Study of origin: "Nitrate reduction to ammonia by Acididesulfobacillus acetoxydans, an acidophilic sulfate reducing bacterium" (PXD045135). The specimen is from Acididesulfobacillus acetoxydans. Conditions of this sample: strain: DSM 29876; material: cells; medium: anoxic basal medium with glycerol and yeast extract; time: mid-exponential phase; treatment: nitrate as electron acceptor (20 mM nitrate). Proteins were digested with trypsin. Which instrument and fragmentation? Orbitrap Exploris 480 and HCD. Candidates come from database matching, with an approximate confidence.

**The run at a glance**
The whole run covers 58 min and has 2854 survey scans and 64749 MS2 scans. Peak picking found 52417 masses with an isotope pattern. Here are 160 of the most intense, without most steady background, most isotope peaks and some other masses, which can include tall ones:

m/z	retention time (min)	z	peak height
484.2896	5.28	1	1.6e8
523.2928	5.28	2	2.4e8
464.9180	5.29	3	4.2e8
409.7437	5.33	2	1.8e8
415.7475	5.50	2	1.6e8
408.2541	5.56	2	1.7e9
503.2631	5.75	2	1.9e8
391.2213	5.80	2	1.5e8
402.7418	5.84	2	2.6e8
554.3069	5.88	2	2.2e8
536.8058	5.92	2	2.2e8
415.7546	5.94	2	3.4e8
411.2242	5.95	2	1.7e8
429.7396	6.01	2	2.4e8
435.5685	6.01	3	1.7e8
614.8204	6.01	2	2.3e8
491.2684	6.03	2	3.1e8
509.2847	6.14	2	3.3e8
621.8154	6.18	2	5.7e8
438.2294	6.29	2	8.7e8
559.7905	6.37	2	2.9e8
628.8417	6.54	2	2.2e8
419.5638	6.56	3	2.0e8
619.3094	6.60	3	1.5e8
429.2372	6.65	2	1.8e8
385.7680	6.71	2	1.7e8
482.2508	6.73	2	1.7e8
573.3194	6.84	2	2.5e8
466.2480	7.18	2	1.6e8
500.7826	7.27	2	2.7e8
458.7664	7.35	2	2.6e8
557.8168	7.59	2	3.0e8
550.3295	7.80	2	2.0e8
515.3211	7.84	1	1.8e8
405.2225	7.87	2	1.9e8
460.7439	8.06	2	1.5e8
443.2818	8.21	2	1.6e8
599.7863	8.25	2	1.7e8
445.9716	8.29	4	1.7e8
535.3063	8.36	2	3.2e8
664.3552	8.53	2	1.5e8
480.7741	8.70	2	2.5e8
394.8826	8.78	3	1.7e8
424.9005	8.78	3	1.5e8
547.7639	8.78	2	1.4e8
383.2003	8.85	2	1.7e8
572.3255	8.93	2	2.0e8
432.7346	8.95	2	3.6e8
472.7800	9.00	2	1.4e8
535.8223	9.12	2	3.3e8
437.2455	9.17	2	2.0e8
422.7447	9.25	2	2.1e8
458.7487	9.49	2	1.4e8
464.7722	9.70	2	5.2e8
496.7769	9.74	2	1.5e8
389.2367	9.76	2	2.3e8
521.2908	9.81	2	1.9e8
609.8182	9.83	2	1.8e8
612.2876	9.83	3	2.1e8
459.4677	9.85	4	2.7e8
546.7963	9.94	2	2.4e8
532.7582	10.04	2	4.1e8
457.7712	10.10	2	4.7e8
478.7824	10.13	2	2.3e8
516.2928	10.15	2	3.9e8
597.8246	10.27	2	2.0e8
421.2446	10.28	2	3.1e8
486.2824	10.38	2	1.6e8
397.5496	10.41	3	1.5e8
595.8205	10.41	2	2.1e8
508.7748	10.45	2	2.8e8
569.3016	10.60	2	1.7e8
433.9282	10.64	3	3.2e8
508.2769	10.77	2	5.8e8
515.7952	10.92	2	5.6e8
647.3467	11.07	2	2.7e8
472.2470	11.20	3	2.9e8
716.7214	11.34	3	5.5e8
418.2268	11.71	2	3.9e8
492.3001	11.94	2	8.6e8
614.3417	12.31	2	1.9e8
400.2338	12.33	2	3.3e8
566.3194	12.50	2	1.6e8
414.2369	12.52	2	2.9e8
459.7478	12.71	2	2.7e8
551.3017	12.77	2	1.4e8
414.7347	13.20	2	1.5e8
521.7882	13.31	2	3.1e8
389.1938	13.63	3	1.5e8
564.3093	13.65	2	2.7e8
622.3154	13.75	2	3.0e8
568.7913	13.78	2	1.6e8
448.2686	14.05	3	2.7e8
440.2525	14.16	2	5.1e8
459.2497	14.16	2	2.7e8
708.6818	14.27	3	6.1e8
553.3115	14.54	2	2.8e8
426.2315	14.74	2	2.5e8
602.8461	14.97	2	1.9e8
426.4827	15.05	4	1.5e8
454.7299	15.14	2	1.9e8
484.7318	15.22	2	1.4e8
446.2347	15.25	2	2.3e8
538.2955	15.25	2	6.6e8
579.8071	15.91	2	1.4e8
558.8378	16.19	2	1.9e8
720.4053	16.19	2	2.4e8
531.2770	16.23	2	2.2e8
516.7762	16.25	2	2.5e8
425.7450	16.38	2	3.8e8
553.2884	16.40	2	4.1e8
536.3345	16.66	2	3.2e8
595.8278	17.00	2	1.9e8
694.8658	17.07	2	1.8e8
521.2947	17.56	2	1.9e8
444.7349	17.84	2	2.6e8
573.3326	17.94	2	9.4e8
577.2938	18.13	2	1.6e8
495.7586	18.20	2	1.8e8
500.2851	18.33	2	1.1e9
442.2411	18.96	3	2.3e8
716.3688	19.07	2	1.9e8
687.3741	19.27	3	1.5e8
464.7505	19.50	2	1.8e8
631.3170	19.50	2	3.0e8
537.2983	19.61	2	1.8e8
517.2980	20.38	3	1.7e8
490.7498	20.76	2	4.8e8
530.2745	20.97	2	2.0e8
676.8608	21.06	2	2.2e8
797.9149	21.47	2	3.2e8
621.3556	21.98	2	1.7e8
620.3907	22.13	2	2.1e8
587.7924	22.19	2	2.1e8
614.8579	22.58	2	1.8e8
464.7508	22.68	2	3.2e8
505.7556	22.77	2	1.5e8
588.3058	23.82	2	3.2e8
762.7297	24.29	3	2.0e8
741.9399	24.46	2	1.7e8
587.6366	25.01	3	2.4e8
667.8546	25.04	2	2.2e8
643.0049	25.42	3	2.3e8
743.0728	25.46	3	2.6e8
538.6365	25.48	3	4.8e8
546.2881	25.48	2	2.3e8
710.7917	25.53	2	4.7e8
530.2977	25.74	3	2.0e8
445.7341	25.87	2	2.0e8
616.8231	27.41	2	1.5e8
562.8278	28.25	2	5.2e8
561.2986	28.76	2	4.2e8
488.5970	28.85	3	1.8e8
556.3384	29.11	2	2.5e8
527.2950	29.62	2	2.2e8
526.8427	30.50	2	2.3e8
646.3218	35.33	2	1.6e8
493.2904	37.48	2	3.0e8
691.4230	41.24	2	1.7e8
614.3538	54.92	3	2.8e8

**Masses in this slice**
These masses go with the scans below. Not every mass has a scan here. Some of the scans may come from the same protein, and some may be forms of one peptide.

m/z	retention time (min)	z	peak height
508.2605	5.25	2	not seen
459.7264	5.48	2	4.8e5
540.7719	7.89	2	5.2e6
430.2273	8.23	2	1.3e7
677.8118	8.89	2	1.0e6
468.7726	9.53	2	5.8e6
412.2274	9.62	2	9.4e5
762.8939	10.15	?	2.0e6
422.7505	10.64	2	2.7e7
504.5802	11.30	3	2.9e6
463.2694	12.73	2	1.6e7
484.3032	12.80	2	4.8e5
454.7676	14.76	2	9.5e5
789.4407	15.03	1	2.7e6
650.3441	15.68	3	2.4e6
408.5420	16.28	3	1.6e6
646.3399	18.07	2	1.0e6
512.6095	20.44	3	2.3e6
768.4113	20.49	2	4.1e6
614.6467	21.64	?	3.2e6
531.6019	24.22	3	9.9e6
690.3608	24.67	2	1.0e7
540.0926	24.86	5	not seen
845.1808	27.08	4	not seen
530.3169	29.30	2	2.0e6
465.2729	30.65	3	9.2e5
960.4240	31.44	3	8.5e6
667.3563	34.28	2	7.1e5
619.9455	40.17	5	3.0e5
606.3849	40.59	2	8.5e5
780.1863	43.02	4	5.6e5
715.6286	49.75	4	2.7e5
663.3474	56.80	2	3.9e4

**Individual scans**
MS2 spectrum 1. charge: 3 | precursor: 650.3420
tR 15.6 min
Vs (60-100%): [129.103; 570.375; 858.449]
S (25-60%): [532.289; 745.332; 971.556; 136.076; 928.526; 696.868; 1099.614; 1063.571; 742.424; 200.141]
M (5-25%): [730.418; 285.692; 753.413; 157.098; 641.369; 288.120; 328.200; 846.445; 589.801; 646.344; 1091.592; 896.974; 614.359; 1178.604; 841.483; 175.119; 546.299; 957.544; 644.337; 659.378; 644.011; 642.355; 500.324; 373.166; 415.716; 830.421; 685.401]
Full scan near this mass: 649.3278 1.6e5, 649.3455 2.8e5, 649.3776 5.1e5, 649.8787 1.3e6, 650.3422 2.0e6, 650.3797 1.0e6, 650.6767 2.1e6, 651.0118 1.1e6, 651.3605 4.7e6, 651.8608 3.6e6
Peak annotations:
- 175.119: y1
- 570.375: y5
- 285.692: y5(2+)
- 685.401: y6
- 742.424: y7
- 928.526: y9
- 1091.592: y10
- 546.299: y10(2+)
- 745.332: b6
- 373.166: b6(2+)
- 200.141: y3-NH3(2+)
- 644.337: precursor-H2O(3+)
- 136.076: Y immonium
Interpretation: M(+15.99)RPTENIYSVGDPGKIR
Confidence: near certain, 99%
Not ruled out: nothing close
Source protein: GDP-6-deoxy-D-mannose reductase (DEACI_0201, A0A8S0Y1K7)

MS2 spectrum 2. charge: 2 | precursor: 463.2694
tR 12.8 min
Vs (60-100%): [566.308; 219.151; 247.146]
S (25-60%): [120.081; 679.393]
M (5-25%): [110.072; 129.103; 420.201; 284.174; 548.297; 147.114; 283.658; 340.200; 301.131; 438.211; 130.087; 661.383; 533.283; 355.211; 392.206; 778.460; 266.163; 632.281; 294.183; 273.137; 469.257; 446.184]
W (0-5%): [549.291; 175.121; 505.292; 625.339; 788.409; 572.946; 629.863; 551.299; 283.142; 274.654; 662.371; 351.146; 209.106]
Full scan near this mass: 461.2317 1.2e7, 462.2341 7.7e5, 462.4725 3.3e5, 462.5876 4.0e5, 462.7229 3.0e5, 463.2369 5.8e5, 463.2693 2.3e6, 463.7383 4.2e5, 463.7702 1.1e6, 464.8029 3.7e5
Peak annotations:
- 147.114: y1
- 284.174: y2
- 355.211: y3
- 469.257: y4
- 566.308: y5
- 283.658: y5(2+)
- 679.393: y6
- 340.200: y6(2+)
- 778.460: y7
- 247.146: b2
- 129.103: y1-H2O
- 130.087: y1-NH3
- 266.163: y2-H2O
- 662.371: y6-NH3
- 625.339: b6-NH3
- 219.151: a2
- 209.106: internal AH
- 283.142: internal PNA
- 420.201: internal PNAH
- 110.072: H immonium
- 120.081: F immonium
Interpretation: FVIPNAHK
Confidence: near certain, 99%
Not ruled out: nothing close
Source protein: Nitrate reductase (DEACI_1356, A0A8S0VWC2)

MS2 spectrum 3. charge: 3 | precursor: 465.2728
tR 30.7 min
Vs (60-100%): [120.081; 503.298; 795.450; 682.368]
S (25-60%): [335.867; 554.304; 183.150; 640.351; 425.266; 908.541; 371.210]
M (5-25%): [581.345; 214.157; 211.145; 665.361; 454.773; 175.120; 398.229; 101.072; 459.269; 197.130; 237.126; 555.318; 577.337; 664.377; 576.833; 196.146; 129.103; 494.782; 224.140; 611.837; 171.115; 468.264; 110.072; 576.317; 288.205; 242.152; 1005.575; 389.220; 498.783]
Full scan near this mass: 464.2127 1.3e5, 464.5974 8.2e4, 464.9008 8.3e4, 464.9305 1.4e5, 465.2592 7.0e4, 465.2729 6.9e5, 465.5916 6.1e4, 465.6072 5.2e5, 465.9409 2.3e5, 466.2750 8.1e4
Peak annotations:
- 175.120: y1
- 288.205: y2
- 425.266: y3
- 554.304: y4
- 682.368: y5
- 795.450: y6
- 398.229: y6(2+)
- 908.541: y7
- 454.773: y7(2+)
- 503.298: y8(2+)
- 335.867: y8(3+)
- 576.833: y9(2+)
- 242.152: b2
- 389.220: b3
- 494.782: y8-NH3(2+)
- 224.140: b2-H2O
- 371.210: b3-H2O
- 468.264: b4-H2O
- 581.345: b5-H2O
- 101.072: a1
- 214.157: a2
- 459.269: precursor-H2O(3+)
- 183.150: internal PL-CO
- 211.145: internal PL
- 110.072: H immonium
- 120.081: F immonium
- 577.337: y9(2+) iso1
Interpretation: QLFPLLQEHLR
Confidence: near certain, 99%
Not ruled out: nothing close
Source protein: Glycoside hydrolase superfamily (DEACI_0245, A0A8S0W691)

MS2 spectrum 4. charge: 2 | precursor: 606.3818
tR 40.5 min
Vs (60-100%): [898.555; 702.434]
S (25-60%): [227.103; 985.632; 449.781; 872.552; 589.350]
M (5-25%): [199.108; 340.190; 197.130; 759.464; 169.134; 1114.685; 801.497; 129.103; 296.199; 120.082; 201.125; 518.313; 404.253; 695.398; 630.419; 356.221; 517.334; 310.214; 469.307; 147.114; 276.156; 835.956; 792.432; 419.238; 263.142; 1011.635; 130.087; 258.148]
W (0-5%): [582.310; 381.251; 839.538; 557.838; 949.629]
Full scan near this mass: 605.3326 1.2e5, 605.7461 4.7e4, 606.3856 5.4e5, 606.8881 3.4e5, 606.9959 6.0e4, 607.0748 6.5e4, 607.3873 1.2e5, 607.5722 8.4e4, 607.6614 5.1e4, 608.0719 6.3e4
Peak annotations:
- 263.142: y2
- 419.238: y3
- 518.313: y4
- 589.350: y5
- 702.434: y6
- 801.497: y7
- 898.555: y8
- 449.781: y8(2+)
- 1011.635: y9
- 201.125: b2
- 949.629: b9
- 296.199: b3-H2O
- 169.134: internal PV-CO
- 197.130: internal PV
- 310.214: internal LPV
- 381.251: internal PVLA
- 120.082: F immonium
Interpretation: LSLPVLAVRPF
Confidence: near certain, 99%
Not ruled out: nothing close
Source protein: GDP-6-deoxy-D-mannose reductase (DEACI_0201, A0A8S0Y1K7)

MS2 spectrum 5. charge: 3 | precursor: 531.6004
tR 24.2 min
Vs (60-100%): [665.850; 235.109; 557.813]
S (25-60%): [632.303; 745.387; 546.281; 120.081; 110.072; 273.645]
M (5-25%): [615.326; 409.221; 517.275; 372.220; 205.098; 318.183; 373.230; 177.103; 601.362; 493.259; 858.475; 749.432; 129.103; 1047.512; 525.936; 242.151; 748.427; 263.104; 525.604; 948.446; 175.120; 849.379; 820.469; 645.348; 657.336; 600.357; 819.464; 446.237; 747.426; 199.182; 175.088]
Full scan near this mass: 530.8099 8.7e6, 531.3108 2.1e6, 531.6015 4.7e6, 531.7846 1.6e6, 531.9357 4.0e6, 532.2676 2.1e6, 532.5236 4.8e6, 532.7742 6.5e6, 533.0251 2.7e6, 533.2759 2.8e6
Peak annotations:
- 175.120: y1
- 409.221: y3
- 546.281: y4
- 273.645: y4(2+)
- 645.348: y5
- 557.813: y9(2+)
- 615.326: y10(2+)
- 665.850: y11(2+)
- 493.259: y12(3+)
- 263.104: b2
- 849.379: b7
- 948.446: b8
- 1047.512: b9
- 657.336: y11-NH3(2+)
- 235.109: a2
- 110.072: H immonium
- 120.081: F immonium
Interpretation: DFTDVRDVVHAYR
Confidence: near certain, 99%
Not ruled out: nothing close
Source protein: GDP-6-deoxy-D-mannose reductase (DEACI_0201, A0A8S0Y1K7)
Another precursor seems to contribute: GFLLDASSPR, 2+, precursor 531.79. Ions: b2 205.098, b3 318.183, y4 446.237, y5 517.275, y6 632.303, y7 745.387, y8 858.475

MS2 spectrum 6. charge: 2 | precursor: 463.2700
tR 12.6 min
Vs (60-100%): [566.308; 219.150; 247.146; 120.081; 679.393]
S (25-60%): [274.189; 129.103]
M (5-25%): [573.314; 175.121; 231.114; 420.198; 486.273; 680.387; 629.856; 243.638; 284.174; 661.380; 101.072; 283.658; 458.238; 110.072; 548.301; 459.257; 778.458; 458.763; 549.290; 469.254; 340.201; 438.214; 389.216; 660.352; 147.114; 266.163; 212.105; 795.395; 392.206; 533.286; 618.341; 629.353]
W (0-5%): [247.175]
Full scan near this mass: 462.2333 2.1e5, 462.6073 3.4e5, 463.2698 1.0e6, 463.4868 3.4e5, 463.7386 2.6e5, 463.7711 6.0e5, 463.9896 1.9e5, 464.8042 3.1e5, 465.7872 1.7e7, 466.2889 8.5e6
The same precursor as scan 2 and at about the same time. The peaks in common include that scan's y1, y2, y4, y5, y5(2+), y6, y6(2+) and y7.
Peak annotations:
- 147.114: y1
- 284.174: y2
- 469.254: y4
- 566.308: y5
- 283.658: y5(2+)
- 679.393: y6
- 340.201: y6(2+)
- 778.458: y7
- 247.146: b2
- 129.103: y1-H2O
- 266.163: y2-H2O
- 219.150: a2
- 212.105: internal PN
- 420.198: internal PNAH
- 110.072: H immonium
- 120.081: F immonium
Interpretation: FVIPNAHK
Confidence: near certain, 99%
Not ruled out: nothing close
Source protein: Nitrate reductase (DEACI_1356, A0A8S0VWC2)

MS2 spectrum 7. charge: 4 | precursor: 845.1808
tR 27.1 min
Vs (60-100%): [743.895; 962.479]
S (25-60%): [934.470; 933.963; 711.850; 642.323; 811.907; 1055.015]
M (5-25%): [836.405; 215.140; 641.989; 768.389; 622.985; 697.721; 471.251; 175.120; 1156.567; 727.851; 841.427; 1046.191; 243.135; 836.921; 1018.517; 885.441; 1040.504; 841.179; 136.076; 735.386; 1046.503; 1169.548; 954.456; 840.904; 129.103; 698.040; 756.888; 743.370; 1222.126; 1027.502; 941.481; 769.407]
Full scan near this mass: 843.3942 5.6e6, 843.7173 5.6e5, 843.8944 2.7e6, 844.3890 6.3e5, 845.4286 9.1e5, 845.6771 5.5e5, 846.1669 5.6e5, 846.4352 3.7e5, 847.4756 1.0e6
Peak annotations:
- 175.120: y1
- 711.850: y13(2+)
- 768.389: y14(2+)
- 811.907: y15(2+)
- 885.441: y16(2+)
- 933.963: y17(2+)
- 622.985: y17(3+)
- 962.479: y18(2+)
- 641.989: y18(3+)
- 1055.015: y20(2+)
- 243.135: b2
- 471.251: b4
- 1156.567: b11
- 1046.503: y20-NH3(2+)
- 215.140: a2
- 136.076: Y immonium
- 642.323: y18(3+) iso1
- 934.470: y17(2+) iso1
Interpretation: ELIDAGHTVYGLGQGPFSLGTHADNVPQRGDR
Confidence: very likely, 90%
Not ruled out: nothing close
Source protein: GDP-6-deoxy-D-mannose reductase (DEACI_0201, A0A8S0Y1K7)

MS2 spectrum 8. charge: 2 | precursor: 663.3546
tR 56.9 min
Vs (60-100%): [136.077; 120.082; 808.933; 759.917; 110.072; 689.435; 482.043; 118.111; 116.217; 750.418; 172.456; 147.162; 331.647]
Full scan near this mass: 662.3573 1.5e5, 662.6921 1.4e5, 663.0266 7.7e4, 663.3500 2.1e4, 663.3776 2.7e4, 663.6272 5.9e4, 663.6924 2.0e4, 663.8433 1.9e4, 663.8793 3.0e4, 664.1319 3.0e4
Peak annotations:
- 750.418: y6
- 120.082: F immonium
- 136.077: Y immonium
Interpretation: EALDFYNRGLK
Confidence: long shot, 35%
Not ruled out: something unlisted [likely, 65%]
Source protein: Polysaccharide deacetylase (DEACI_1798, A0A8S0Y2S9), if the peptide is right

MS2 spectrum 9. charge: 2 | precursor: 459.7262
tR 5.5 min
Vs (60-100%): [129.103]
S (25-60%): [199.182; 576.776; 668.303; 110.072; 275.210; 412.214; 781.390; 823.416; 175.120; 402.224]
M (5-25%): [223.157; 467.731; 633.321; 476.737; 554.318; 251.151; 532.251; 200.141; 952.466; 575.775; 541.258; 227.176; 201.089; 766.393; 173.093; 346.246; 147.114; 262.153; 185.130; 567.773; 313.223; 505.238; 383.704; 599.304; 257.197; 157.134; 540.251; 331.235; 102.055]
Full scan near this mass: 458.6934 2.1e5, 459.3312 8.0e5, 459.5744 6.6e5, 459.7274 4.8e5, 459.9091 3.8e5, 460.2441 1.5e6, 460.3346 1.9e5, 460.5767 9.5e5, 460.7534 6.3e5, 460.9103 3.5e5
Peak annotations:
- 175.120: y1
- 262.153: y2
- 505.238: y4
- 668.303: y5
- 781.390: y6
- 251.151: b2
- 223.157: a2
- 102.055: E immonium
- 110.072: H immonium
Interpretation: HLYNESR
Confidence: near certain, 99%
Not ruled out: nothing close
Source protein: ABC transporter (DEACI_0957, A0A8S0XW73)

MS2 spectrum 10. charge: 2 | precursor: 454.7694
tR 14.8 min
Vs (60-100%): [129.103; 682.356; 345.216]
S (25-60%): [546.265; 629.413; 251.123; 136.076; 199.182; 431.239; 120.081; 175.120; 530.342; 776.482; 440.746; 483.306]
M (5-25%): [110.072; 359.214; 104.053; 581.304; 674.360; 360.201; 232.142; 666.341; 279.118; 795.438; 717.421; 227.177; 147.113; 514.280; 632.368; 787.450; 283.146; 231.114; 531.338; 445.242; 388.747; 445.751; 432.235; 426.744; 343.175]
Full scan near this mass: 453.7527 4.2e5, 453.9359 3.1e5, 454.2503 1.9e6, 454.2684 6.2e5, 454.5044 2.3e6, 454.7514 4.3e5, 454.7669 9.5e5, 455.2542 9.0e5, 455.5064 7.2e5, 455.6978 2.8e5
Peak annotations:
- 175.120: y1
- 581.304: y5
- 682.356: y6
- 795.438: y7
- 227.177: b2
- 199.182: a2
- 136.076: Y immonium
Interpretation: ILTGVYSR
Confidence: likely, 70%
Not ruled out: something unlisted [long shot, 30%]
Source protein: ABC transporter (DEACI_0957, A0A8S0XW73), if the peptide is right
Another precursor seems to contribute: LVRNPHYFLKDAQGR, 4+, precursor 454.25. Ions: y2 232.142, y3 360.201, y4 431.239, b4 483.306, y5 546.265, y6 674.360, b6 717.421, y7 787.450

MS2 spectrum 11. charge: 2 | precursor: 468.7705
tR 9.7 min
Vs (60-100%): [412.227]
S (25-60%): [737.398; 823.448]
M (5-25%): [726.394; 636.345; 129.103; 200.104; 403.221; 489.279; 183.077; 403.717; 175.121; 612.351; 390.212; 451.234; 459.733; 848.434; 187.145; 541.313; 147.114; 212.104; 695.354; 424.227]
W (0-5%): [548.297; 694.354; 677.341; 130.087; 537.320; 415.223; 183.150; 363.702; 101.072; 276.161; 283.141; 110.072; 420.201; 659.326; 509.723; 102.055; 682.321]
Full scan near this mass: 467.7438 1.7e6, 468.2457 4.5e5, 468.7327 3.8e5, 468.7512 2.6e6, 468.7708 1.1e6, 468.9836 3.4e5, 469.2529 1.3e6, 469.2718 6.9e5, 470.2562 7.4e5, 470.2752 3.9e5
Peak annotations:
- 147.114: y1
- 276.161: y2
- 541.313: y4
- 612.351: y5
- 726.394: y6
- 363.702: y6(2+)
- 823.448: y7
- 412.227: y7(2+)
- 129.103: y1-H2O
- 130.087: y1-NH3
- 403.221: y7-H2O(2+)
- 403.717: y7-NH3(2+)
- 183.150: a2
- 212.104: internal PN
- 283.141: internal PNA
- 420.201: internal PNAH
- 548.297: internal PNAHK
- 677.341: internal PNAHKE
- 102.055: E immonium
- 110.072: H immonium
Interpretation: IPNAHKEK
Confidence: near certain, 99%
Not ruled out: nothing close
Source protein: Nitrate reductase (DEACI_1356, A0A8S0VWC2)

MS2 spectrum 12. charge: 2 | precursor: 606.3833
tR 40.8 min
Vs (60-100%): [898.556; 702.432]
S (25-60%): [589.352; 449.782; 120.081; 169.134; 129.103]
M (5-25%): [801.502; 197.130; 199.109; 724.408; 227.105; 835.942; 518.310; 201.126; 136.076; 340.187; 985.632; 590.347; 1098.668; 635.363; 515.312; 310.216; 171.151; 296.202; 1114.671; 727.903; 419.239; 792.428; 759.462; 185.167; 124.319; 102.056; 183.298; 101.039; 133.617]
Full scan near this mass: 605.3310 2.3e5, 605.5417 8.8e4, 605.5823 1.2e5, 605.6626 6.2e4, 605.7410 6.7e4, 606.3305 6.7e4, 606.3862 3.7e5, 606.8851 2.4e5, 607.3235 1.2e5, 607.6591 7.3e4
The same precursor as scan 4 and at about the same time. The peaks in common include that scan's b2, y3, y4, y5, y6, y7, y8 and y8(2+).
Peak annotations:
- 419.239: y3
- 518.310: y4
- 589.352: y5
- 702.432: y6
- 801.502: y7
- 898.556: y8
- 449.782: y8(2+)
- 1098.668: y10
- 201.126: b2
- 296.202: b3-H2O
- 169.134: internal PV-CO
- 197.130: internal PV
- 310.216: internal LPV
- 120.081: F immonium
Interpretation: LSLPVLAVRPF
Confidence: near certain, 99%
Not ruled out: nothing close
Source protein: GDP-6-deoxy-D-mannose reductase (DEACI_0201, A0A8S0Y1K7)

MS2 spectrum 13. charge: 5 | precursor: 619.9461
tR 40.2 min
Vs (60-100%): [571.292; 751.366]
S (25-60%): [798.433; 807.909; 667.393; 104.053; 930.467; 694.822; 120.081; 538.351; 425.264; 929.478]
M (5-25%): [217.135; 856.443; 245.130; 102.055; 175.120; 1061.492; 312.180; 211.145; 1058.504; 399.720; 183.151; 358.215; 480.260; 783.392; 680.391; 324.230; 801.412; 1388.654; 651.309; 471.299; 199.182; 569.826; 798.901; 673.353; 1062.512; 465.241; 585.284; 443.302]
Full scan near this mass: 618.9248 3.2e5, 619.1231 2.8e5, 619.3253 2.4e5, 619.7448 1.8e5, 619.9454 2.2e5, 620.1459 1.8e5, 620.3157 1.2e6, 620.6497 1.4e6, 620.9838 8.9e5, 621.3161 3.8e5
Peak annotations: nothing assigned
Interpretation: no reliable match

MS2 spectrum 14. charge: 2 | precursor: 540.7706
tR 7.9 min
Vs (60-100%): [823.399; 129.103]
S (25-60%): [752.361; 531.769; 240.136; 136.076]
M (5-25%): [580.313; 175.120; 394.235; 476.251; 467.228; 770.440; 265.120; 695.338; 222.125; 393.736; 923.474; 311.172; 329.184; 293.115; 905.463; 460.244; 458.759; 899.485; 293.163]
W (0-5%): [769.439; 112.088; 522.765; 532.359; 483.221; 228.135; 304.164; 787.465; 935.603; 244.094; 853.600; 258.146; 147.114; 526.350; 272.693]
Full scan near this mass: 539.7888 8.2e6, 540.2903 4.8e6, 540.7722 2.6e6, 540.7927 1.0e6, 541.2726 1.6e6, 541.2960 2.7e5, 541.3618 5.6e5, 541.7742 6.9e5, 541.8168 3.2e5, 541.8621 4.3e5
Peak annotations:
- 175.120: y1
- 304.164: y2
- 467.228: y3
- 580.313: y4
- 695.338: y5
- 752.361: y6
- 823.399: y7
- 476.251: y8(2+)
- 258.146: b2
- 329.184: b3
- 240.136: b2-H2O
- 311.172: b3-H2O
- 483.221: b5-H2O
- 531.769: precursor-H2O(2+)
- 244.094: internal AGD
- 265.120: internal YE-CO
- 293.115: internal YE
- 112.088: R-NH3 immonium
- 136.076: Y immonium
Interpretation: EKAGDLYER
Confidence: near certain, 99%
Not ruled out: nothing close
Source protein: Nitrate reductase (DEACI_1356, A0A8S0VWC2)

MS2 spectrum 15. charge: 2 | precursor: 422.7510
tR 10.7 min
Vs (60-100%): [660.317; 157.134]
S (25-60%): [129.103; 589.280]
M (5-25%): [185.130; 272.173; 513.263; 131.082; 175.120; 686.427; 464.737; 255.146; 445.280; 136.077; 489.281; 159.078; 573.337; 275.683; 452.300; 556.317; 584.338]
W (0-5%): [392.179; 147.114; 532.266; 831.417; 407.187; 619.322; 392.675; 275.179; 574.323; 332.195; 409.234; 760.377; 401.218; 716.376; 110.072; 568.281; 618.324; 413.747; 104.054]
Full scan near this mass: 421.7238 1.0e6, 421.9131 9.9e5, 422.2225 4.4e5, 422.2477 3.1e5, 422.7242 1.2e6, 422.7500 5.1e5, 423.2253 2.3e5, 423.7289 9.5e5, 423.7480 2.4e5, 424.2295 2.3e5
Peak annotations:
- 147.114: y1
- 332.195: y3
- 445.280: y4
- 573.337: y5
- 686.427: y6
- 159.078: b2
- 129.103: y1-H2O
- 556.317: y5-NH3
- 131.082: a2
- 413.747: precursor-H2O(2+)
Interpretation: SALQLGQK
Confidence: very likely, 90%
Not ruled out: nothing close
Source protein: GDP-6-deoxy-D-mannose reductase (DEACI_0201, A0A8S0Y1K7)

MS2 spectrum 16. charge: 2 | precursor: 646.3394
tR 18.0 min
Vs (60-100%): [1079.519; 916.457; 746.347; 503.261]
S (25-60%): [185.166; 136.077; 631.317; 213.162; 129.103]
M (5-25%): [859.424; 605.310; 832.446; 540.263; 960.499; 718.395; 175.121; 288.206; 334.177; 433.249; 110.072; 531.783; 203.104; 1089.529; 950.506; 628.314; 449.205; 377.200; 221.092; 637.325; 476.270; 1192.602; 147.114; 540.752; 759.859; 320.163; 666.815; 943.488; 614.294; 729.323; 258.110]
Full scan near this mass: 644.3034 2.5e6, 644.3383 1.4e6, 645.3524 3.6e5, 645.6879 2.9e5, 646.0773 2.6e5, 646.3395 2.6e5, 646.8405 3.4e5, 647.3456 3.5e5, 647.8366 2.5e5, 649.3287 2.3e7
Peak annotations:
- 175.121: y1
- 503.261: y5
- 631.317: y6
- 746.347: y7
- 859.424: y8
- 916.457: y9
- 1079.519: y10
- 540.263: y10(2+)
- 1192.602: y11
- 213.162: b2
- 433.249: b4
- 614.294: y6-NH3
- 729.323: y7-NH3
- 185.166: a2
- 637.325: precursor-H2O(2+)
- 221.092: internal YG
- 334.177: internal LYG
- 449.205: internal YGID
- 136.077: Y immonium
Interpretation: VLYGIDQPSSGR
Confidence: near certain, 99%
Not ruled out: nothing close
Source protein: ABC transporter (DEACI_0957, A0A8S0XW73)
Another precursor seems to contribute: TTEQNLEVMAR, 2+, precursor 646.32. Ions: b2 203.104, y3 377.200, y4 476.270, y5 605.310, y6 718.395, y7 832.446, y8 960.499

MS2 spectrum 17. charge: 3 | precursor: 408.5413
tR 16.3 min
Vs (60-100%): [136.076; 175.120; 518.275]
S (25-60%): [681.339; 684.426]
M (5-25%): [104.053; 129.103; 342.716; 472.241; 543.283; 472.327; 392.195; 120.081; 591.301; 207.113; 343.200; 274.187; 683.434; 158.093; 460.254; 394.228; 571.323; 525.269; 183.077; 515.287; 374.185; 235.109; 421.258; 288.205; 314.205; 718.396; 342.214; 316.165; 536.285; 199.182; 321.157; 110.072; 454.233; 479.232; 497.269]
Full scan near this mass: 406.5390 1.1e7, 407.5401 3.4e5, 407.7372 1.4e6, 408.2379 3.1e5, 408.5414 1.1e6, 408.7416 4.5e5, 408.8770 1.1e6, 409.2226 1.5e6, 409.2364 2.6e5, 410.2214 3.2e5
Peak annotations:
- 175.120: y1
- 274.187: y2
- 421.258: y3
- 518.275: y4
- 681.339: y5
- 343.200: b3
- 472.241: b4
- 543.283: b5
- 158.093: y1-NH3
- 454.233: b4-H2O
- 525.269: b5-H2O
- 515.287: a5
- 207.113: internal AY-CO
- 235.109: internal AY
- 120.081: F immonium
- 136.076: Y immonium
Interpretation: KVDEAYN(-17.03)FVR
Confidence: likely, 75%
Not ruled out: something unlisted [long shot, 25%]
Source protein: Small ribosomal subunit protein uS2 (rpsB, A0A8S0Y3Y4), if the peptide is right

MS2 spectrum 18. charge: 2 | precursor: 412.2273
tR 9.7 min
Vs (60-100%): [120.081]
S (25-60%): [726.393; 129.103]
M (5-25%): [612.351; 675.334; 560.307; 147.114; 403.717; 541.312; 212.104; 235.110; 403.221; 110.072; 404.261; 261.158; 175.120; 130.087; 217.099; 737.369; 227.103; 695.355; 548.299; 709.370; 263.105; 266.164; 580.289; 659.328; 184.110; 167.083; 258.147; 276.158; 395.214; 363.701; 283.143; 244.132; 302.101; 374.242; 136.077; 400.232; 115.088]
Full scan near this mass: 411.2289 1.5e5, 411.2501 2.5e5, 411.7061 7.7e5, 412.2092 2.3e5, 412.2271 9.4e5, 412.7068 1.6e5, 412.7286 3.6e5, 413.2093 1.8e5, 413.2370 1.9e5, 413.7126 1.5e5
Relative to scan 11, this peptide measures about 113.09 Da lighter. Recurring here: that scan's y1, y2, y4, y5, y6 and y6(2+).
Peak annotations:
- 147.114: y1
- 276.158: y2
- 541.312: y4
- 612.351: y5
- 726.393: y6
- 363.701: y6(2+)
- 212.104: b2
- 283.143: b3
- 548.299: b5
- 129.103: y1-H2O
- 130.087: y1-NH3
- 258.147: y2-H2O
- 709.370: y6-NH3
- 659.328: b6-H2O
- 184.110: a2
- 403.221: precursor-H2O(2+)
- 403.717: precursor-NH3(2+)
- 266.164: internal HK
- 110.072: H immonium
Interpretation: PNAHKEK
Confidence: near certain, 98%
Not ruled out: nothing close
Source protein: Nitrate reductase (DEACI_1356, A0A8S0VWC2)

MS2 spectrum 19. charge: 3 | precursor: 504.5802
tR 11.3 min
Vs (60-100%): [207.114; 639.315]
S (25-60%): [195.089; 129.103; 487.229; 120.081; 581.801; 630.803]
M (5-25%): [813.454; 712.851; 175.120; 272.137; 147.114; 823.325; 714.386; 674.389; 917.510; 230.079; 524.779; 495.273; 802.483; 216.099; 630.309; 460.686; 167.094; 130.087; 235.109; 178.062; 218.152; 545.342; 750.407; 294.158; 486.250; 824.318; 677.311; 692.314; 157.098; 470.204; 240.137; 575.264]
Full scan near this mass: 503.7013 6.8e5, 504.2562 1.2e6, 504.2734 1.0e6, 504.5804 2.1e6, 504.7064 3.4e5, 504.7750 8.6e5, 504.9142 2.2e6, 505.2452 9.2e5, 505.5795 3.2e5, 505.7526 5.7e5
Peak annotations:
- 147.114: y1
- 545.342: y4
- 674.389: y5
- 802.483: y6
- 917.510: y7
- 524.779: y8(2+)
- 581.801: y9(2+)
- 639.315: y10(2+)
- 712.851: y11(2+)
- 235.109: b2
- 129.103: y1-H2O
- 130.087: y1-NH3
- 630.309: y10-H2O(2+)
- 630.803: y10-NH3(2+)
- 207.114: a2
- 230.079: internal DN
- 120.081: F immonium
Interpretation: SFDNMDKEERLK
Confidence: near certain, 99%
Not ruled out: nothing close
Source protein: Uncharacterized protein (DEACI_2565, A0A8S0XY56)

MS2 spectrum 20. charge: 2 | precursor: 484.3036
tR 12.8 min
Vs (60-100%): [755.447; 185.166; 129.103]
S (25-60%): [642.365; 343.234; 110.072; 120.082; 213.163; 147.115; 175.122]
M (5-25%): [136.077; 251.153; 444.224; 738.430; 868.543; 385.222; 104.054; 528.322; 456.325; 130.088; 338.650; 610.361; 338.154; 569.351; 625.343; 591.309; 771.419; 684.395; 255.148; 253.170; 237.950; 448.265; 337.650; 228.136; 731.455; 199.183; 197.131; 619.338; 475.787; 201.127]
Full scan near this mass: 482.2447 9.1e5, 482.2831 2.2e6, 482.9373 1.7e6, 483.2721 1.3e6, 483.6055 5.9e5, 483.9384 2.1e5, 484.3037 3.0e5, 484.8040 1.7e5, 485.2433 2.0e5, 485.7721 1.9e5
Peak annotations:
- 147.115: y1
- 528.322: y5
- 642.365: y6
- 755.447: y7
- 868.543: y8
- 213.163: b2
- 129.103: y1-H2O
- 130.088: y1-NH3
- 625.343: y6-NH3
- 738.430: y7-NH3
- 185.166: a2
- 197.131: internal PV
- 228.136: internal LN
Interpretation: VLLNGQPVK
Confidence: near certain, 99%
Not ruled out: nothing close
Source protein: ABC transporter (DEACI_0957, A0A8S0XW73)

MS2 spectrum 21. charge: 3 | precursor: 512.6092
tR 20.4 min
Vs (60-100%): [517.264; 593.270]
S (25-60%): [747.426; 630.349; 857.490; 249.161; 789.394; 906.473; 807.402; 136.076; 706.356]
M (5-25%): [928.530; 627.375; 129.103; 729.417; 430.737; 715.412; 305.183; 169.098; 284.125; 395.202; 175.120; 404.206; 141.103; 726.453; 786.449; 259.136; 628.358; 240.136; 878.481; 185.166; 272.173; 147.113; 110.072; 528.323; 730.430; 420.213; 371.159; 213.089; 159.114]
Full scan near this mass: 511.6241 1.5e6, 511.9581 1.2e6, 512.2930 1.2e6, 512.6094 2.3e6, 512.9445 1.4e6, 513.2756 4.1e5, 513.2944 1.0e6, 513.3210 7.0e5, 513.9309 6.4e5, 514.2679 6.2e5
Peak annotations:
- 147.113: y1
- 305.183: y3
- 420.213: y4
- 517.264: y5
- 259.136: y5(2+)
- 630.349: y6
- 729.417: y7
- 593.270: b5
- 706.356: b6
- 807.402: b7
- 404.206: b7(2+)
- 906.473: b8
- 129.103: y1-H2O
- 789.394: b7-H2O
- 395.202: b7-H2O(2+)
- 878.481: a8
- 213.089: internal PD
- 284.125: internal PDA
- 371.159: internal PDAS
- 136.076: Y immonium
Interpretation: RTYGDLTVIPDASK
Confidence: near certain, 99%
Not ruled out: nothing close
Source protein: GDP-6-deoxy-D-mannose reductase (DEACI_0201, A0A8S0Y1K7)

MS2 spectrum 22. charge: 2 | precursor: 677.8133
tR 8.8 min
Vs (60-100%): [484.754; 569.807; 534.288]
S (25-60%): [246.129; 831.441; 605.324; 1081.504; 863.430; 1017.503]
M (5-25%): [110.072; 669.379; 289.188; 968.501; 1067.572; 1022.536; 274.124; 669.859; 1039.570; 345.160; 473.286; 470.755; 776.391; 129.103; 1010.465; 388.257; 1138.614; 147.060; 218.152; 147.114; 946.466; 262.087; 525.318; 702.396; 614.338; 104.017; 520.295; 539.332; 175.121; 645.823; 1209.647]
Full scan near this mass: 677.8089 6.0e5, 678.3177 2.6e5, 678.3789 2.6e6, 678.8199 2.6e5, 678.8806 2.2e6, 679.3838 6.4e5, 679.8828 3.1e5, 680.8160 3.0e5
Peak annotations: nothing assigned
Interpretation: no confident match
A peptide near this m/z would explain some peaks: RTPLYAEHVAAK, 2+, precursor 678.38. Ions: y1 147.114, y3 289.188, y4 388.257, y5 525.318, b6 702.396, b7 831.441, b8 968.501

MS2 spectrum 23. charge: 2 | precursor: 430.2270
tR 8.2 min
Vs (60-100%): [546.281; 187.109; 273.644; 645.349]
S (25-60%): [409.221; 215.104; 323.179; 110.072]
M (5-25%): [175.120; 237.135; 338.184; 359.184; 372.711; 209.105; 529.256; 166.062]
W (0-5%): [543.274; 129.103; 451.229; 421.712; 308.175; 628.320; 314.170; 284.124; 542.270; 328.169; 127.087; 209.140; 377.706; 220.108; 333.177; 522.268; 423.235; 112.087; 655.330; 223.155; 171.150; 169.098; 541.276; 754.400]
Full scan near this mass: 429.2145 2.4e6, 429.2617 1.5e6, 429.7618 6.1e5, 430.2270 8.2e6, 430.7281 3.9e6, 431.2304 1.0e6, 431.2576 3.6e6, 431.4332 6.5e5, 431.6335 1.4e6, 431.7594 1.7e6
Compared with scan 5, this peptide measures about 733.34 Da lighter. Recurring here: scan 5's y1, y3, y4, y4(2+) and y5. Moved by the same mass: that scan's b8 to 215.104 (b2 here), b9 to 314.170 (b3 here).
Peak annotations:
- 175.120: y1
- 338.184: y2
- 409.221: y3
- 546.281: y4
- 273.644: y4(2+)
- 645.349: y5
- 323.179: y5(2+)
- 372.711: y6(2+)
- 215.104: b2
- 314.170: b3
- 451.229: b4
- 522.268: b5
- 529.256: y4-NH3
- 628.320: y5-NH3
- 187.109: a2
- 423.235: a4
- 421.712: precursor-NH3(2+)
- 209.105: internal HA
- 209.140: internal VH-CO
- 237.135: internal VH
- 308.175: internal VHA
- 110.072: H immonium
- 112.087: R-NH3 immonium
Interpretation: DVVHAYR
Confidence: near certain, 99%
Not ruled out: nothing close
Source protein: GDP-6-deoxy-D-mannose reductase (DEACI_0201, A0A8S0Y1K7)

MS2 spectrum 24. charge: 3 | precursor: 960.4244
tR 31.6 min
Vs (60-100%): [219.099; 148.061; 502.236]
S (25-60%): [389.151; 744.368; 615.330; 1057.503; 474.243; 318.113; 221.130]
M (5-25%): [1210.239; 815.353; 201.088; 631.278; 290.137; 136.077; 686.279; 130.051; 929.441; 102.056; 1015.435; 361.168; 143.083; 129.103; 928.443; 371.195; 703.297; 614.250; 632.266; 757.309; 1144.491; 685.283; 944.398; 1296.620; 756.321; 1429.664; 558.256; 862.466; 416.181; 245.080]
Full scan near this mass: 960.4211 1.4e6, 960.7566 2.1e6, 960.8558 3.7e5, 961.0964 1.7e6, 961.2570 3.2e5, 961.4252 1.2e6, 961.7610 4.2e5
Peak annotations:
- 148.061: y1
- 219.099: y2
- 290.137: y3
- 318.113: b3
- 389.151: b4
- 502.236: b5
- 744.368: b7
- 929.441: b9
- 1057.503: b10
- 1429.664: b14
- 130.051: y1-H2O
- 201.088: y2-H2O
- 1296.620: b13-H2O
- 474.243: a5
- 143.083: internal AA
- 245.080: internal DE
- 371.195: internal ADAI
- 416.181: internal NTEA
- 102.056: E immonium
Interpretation: MADAILEGQQGSLDEAEEASENTEAAAE
Confidence: very likely, 90%
Not ruled out: nothing close
Source protein: Small ribosomal subunit protein uS2 (rpsB, A0A8S0Y3Y4)

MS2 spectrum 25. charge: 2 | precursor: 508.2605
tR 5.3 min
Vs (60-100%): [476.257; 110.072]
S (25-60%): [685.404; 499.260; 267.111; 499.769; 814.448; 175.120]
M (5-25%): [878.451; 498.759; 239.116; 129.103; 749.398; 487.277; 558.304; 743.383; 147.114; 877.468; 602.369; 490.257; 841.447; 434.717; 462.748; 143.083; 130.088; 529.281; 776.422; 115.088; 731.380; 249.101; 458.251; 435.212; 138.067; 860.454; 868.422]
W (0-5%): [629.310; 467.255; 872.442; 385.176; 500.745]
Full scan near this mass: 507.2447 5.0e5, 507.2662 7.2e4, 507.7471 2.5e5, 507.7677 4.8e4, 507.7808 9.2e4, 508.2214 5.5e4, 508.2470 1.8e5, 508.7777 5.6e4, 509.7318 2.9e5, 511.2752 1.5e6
Peak annotations:
- 175.120: y1
- 602.369: y5
- 749.398: y6
- 878.451: y7
- 267.111: b2
- 685.404: y6-CH4SO
- 731.380: y6-H2O
- 814.448: y7-CH4SO
- 249.101: b2-H2O
- 239.116: a2
- 476.257: precursor-CH4SO(2+)
- 499.260: precursor-H2O(2+)
- 110.072: H immonium
Interpretation: HEM(+15.99)GKLER
Confidence: very likely, 90%
Not ruled out: nothing close
Source protein: Small ribosomal subunit protein uS2 (rpsB, A0A8S0Y3Y4)

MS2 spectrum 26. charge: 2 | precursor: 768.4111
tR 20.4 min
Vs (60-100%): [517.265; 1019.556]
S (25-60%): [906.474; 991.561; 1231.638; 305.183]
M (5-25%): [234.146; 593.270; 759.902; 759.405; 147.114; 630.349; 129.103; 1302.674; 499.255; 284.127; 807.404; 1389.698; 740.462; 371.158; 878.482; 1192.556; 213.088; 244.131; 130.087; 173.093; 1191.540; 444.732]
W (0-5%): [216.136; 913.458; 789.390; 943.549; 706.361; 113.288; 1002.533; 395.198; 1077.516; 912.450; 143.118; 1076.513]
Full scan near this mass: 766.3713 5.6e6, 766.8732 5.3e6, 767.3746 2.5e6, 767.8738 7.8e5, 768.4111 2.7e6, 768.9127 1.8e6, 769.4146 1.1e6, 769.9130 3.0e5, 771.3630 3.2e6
The same neutral mass as scan 21, in a different charge state and at about the same time. Recurring here: that scan's b5, b6, b7, b8, y1, y3, y5 and y6.
Peak annotations:
- 147.114: y1
- 234.146: y2
- 305.183: y3
- 517.265: y5
- 630.349: y6
- 943.549: y9
- 593.270: b5
- 706.361: b6
- 807.404: b7
- 906.474: b8
- 1019.556: b9
- 1231.638: b11
- 1302.674: b12
- 1389.698: b13
- 129.103: y1-H2O
- 130.087: y1-NH3
- 216.136: y2-H2O
- 499.255: y5-H2O
- 789.390: b7-H2O
- 395.198: b7-H2O(2+)
- 444.732: b8-H2O(2+)
- 1002.533: b9-NH3
- 878.482: a8
- 991.561: a9
- 759.405: precursor-H2O(2+)
- 759.902: precursor-NH3(2+)
- 213.088: internal PD
- 284.127: internal PDA
- 371.158: internal PDAS
Interpretation: RTYGDLTVIPDASK
Confidence: near certain, 99%
Not ruled out: nothing close
Source protein: GDP-6-deoxy-D-mannose reductase (DEACI_0201, A0A8S0Y1K7)

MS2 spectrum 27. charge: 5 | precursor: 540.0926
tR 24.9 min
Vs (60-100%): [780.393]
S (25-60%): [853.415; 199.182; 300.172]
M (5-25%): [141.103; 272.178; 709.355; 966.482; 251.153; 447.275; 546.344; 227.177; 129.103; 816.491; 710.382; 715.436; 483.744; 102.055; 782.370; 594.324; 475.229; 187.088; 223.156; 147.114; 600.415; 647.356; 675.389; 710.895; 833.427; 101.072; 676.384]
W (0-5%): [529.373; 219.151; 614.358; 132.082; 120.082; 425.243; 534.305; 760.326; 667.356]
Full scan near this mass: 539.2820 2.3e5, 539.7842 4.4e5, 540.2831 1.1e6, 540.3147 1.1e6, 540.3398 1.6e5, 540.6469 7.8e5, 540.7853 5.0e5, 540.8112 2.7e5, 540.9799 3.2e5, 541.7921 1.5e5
Peak annotations: nothing assigned
Interpretation: none found

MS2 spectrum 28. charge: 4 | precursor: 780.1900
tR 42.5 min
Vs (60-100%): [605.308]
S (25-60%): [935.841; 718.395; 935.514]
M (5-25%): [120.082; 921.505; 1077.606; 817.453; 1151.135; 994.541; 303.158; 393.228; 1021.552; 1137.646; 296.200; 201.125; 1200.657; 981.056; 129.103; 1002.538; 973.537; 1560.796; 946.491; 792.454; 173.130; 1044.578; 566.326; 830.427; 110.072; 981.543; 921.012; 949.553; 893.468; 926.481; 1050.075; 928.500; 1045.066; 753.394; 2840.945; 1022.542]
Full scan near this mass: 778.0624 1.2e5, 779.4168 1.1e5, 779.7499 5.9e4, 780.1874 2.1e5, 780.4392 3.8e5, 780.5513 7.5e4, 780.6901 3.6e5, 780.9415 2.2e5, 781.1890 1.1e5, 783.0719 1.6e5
Peak annotations:
- 393.228: y3
- 605.308: y5
- 303.158: y5(2+)
- 718.395: y6
- 817.453: y7
- 1021.552: y9
- 1560.796: y15
- 935.514: y26(3+)
- 201.125: b2
- 1077.606: b21(2+)
- 1151.135: b22(2+)
- 1200.657: b23(2+)
- 296.200: b3-H2O
- 173.130: a2
- 110.072: H immonium
- 120.082: F immonium
- 935.841: y26(3+) iso1
Interpretation: LSLPVLAVRPFNHIGPGQAEGFVIPDFAR
Confidence: very likely, 90%
Not ruled out: nothing close
Source protein: GDP-6-deoxy-D-mannose reductase (DEACI_0201, A0A8S0Y1K7)

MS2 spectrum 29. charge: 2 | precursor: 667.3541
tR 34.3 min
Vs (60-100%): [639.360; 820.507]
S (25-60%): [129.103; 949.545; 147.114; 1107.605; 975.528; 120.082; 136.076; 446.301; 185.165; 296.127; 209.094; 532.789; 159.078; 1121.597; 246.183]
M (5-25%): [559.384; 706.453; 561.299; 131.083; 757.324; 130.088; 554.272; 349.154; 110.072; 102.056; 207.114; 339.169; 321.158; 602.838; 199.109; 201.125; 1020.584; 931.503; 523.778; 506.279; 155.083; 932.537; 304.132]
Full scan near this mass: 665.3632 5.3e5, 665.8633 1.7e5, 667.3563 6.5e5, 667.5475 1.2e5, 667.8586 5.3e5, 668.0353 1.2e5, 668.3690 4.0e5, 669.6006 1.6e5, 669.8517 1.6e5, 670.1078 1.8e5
Peak annotations:
- 147.114: y1
- 246.183: y2
- 446.301: y4
- 559.384: y5
- 706.453: y6
- 820.507: y7
- 949.545: y8
- 1020.584: y9
- 1107.605: y10
- 602.838: y11(2+)
- 129.103: y1-H2O
- 130.088: y1-NH3
- 209.094: b2-H2O
- 296.127: b3-H2O
- 757.324: b7-H2O
- 102.056: a1
- 199.109: a2
- 131.083: internal SA-CO
- 159.078: internal SA
- 201.125: internal LS
- 120.082: F immonium
Interpretation: EPSAENFLSLVK
Confidence: near certain, 99%
Not ruled out: nothing close
Source protein: MarR family (DEACI_2066, A0A8S0X567)

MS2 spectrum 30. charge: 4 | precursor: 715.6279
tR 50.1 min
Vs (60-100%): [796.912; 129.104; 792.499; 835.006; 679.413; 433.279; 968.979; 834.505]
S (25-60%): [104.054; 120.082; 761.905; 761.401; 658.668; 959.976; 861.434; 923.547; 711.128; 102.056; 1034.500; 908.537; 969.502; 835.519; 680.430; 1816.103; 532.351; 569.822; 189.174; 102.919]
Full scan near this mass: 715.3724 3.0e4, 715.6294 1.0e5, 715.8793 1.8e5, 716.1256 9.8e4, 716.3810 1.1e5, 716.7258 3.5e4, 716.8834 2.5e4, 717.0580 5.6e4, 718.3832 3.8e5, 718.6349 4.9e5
Peak annotations:
- 433.279: y4
- 532.351: y5
- 679.413: y6
- 792.499: y7
- 923.547: y8
- 569.822: y11(2+)
- 761.401: b13(2+)
- 796.912: b14(2+)
- 861.434: b15(2+)
- 968.979: b18(2+)
- 1034.500: b19(2+)
- 129.104: y1-H2O
- 959.976: b18-H2O(2+)
- 711.128: precursor-H2O(4+)
- 102.056: E immonium
- 104.054: M immonium
- 120.082: F immonium
- 761.905: b13(2+) iso1
Interpretation: KVDEAYNFVRDLAAEGGTMLFVGTKK
Confidence: very likely, 90%
Not ruled out: nothing close
Source protein: Small ribosomal subunit protein uS2 (rpsB, A0A8S0Y3Y4)

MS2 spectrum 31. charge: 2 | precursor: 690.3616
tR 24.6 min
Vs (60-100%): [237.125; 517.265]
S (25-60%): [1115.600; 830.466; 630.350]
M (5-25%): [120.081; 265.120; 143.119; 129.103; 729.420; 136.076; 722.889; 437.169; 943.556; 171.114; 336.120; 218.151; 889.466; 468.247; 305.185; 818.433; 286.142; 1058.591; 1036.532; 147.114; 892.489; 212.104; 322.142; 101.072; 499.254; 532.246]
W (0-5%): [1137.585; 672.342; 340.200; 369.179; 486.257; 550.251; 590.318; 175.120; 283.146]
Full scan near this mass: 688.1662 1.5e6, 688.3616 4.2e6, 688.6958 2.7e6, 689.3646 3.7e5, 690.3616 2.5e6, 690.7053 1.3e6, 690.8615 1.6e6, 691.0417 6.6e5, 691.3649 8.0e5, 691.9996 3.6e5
Against scan 21, this peptide measures about 156.10 Da lighter. Recurring here: scan 21's y1, y3, y5, y6 and y7. Moved by the same mass: scan 21's b5 to 437.169 (b4 here), b6 to 550.251 (b5 here).
Peak annotations:
- 147.114: y1
- 305.185: y3
- 517.265: y5
- 630.350: y6
- 729.420: y7
- 830.466: y8
- 943.556: y9
- 1058.591: y10
- 1115.600: y11
- 265.120: b2
- 322.142: b3
- 437.169: b4
- 550.251: b5
- 129.103: y1-H2O
- 499.254: y5-H2O
- 532.246: b5-H2O
- 237.125: a2
- 286.142: internal GDL
- 336.120: internal YGD
- 136.076: Y immonium
Interpretation: TYGDLTVIPDASK
Confidence: near certain, 99%
Not ruled out: nothing close
Source protein: GDP-6-deoxy-D-mannose reductase (DEACI_0201, A0A8S0Y1K7)

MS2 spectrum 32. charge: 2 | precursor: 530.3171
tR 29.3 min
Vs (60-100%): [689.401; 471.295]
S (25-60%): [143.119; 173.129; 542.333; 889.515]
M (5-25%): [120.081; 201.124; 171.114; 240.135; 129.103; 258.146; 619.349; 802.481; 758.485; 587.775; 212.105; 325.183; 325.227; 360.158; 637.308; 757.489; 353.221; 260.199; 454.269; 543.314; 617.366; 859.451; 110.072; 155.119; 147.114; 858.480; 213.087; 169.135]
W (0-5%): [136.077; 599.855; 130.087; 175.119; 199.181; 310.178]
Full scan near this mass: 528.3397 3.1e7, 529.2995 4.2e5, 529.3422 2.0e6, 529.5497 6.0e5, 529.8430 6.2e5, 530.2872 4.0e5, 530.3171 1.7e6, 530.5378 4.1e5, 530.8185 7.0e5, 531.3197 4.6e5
Peak annotations:
- 147.114: y1
- 260.199: y2
- 471.295: y4
- 542.333: y5
- 689.401: y6
- 802.481: y7
- 889.515: y8
- 171.114: b2
- 258.146: b3
- 129.103: y1-H2O
- 130.087: y1-NH3
- 454.269: y4-NH3
- 240.135: b3-H2O
- 353.221: b4-H2O
- 143.119: a2
- 173.129: internal LS-CO
- 201.124: internal LS
- 212.105: internal PN
- 120.081: F immonium
Interpretation: GLSIFAPNLK
Confidence: near certain, 99%
Not ruled out: nothing close
Source protein: MarR family (DEACI_2066, A0A8S0X567)

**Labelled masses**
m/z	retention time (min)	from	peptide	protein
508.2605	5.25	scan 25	HEM(+15.99)GKLER	rpsB
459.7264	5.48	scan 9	HLYNESR	ABC transporter (A0A8S0XW73)
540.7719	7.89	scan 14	EKAGDLYER	Nitrate reductase (A0A8S0VWC2)
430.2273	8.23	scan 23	DVVHAYR	GDP-6-deoxy-D-mannose reductase (A0A8S0Y1K7)
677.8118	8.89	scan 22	no label	-
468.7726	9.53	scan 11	IPNAHKEK	Nitrate reductase (A0A8S0VWC2)
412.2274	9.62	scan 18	PNAHKEK	Nitrate reductase (A0A8S0VWC2)
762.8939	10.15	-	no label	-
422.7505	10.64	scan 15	SALQLGQK	GDP-6-deoxy-D-mannose reductase (A0A8S0Y1K7)
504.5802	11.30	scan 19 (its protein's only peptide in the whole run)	SFDNMDKEERLK	Uncharacterized protein (A0A8S0XY56) (rests on one peptide)
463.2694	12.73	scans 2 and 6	FVIPNAHK	Nitrate reductase (A0A8S0VWC2)
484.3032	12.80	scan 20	VLLNGQPVK	ABC transporter (A0A8S0XW73)
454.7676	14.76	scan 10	ILTGVYSR (uncertain)	ABC transporter (A0A8S0XW73), if the peptide is right
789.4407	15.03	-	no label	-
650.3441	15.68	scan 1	M(+15.99)RPTENIYSVGDPGKIR	GDP-6-deoxy-D-mannose reductase (A0A8S0Y1K7)
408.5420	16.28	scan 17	KVDEAYN(-17.03)FVR (uncertain)	rpsB, if the peptide is right
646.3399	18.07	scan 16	VLYGIDQPSSGR	ABC transporter (A0A8S0XW73)
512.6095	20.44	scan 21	RTYGDLTVIPDASK	GDP-6-deoxy-D-mannose reductase (A0A8S0Y1K7)
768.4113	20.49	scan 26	RTYGDLTVIPDASK	GDP-6-deoxy-D-mannose reductase (A0A8S0Y1K7)
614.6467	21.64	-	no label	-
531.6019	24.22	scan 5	DFTDVRDVVHAYR	GDP-6-deoxy-D-mannose reductase (A0A8S0Y1K7)
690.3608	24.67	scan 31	TYGDLTVIPDASK	GDP-6-deoxy-D-mannose reductase (A0A8S0Y1K7)
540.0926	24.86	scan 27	no label	-
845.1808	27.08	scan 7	ELIDAGHTVYGLGQGPFSLGTHADNVPQRGDR	GDP-6-deoxy-D-mannose reductase (A0A8S0Y1K7)
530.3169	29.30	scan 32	GLSIFAPNLK	MarR family (A0A8S0X567)
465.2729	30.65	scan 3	QLFPLLQEHLR	Glycoside hydrolase superfamily (A0A8S0W691)
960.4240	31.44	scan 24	MADAILEGQQGSLDEAEEASENTEAAAE	rpsB
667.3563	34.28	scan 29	EPSAENFLSLVK	MarR family (A0A8S0X567)
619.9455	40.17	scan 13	no label	-
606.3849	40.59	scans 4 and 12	LSLPVLAVRPF	GDP-6-deoxy-D-mannose reductase (A0A8S0Y1K7)
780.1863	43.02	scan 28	LSLPVLAVRPFNHIGPGQAEGFVIPDFAR	GDP-6-deoxy-D-mannose reductase (A0A8S0Y1K7)
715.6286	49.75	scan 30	KVDEAYNFVRDLAAEGGTMLFVGTKK	rpsB
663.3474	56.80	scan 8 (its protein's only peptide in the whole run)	EALDFYNRGLK (only a guess)	Polysaccharide deacetylase (A0A8S0Y2S9), if the peptide is right (rests on one peptide)

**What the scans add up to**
- Scans 1, 4, 5, 7, 12, 15, 21, 23, 26, 28 and 31: 9 peptides of GDP-6-deoxy-D-mannose reductase (DEACI_0201, A0A8S0Y1K7). These scans cover residues 19-50, 233-269, 291-303 and 334-364 of its 397 residues.
- Scans 2, 6, 11, 14 and 18: 4 peptides of Nitrate reductase (DEACI_1356, A0A8S0VWC2). These scans cover residues 456-472 of its 481 residues.
- Scans 9, 16 and 20: 3 peptides of ABC transporter (DEACI_0957, A0A8S0XW73). These scans cover residues 116-122 and 299-319 of its 496 residues. Scan 10 may belong here too.
- Scans 24, 25 and 30: 3 peptides of Small ribosomal subunit protein uS2 (rpsB, A0A8S0Y3Y4). These scans cover residues 49-74, 139-146 and 217-244 of its 244 residues. Scan 17 may belong here too.
- Scans 29 and 32: 2 peptides of MarR family (DEACI_2066, A0A8S0X567). These scans cover residues 118-129 and 162-171 of its 409 residues.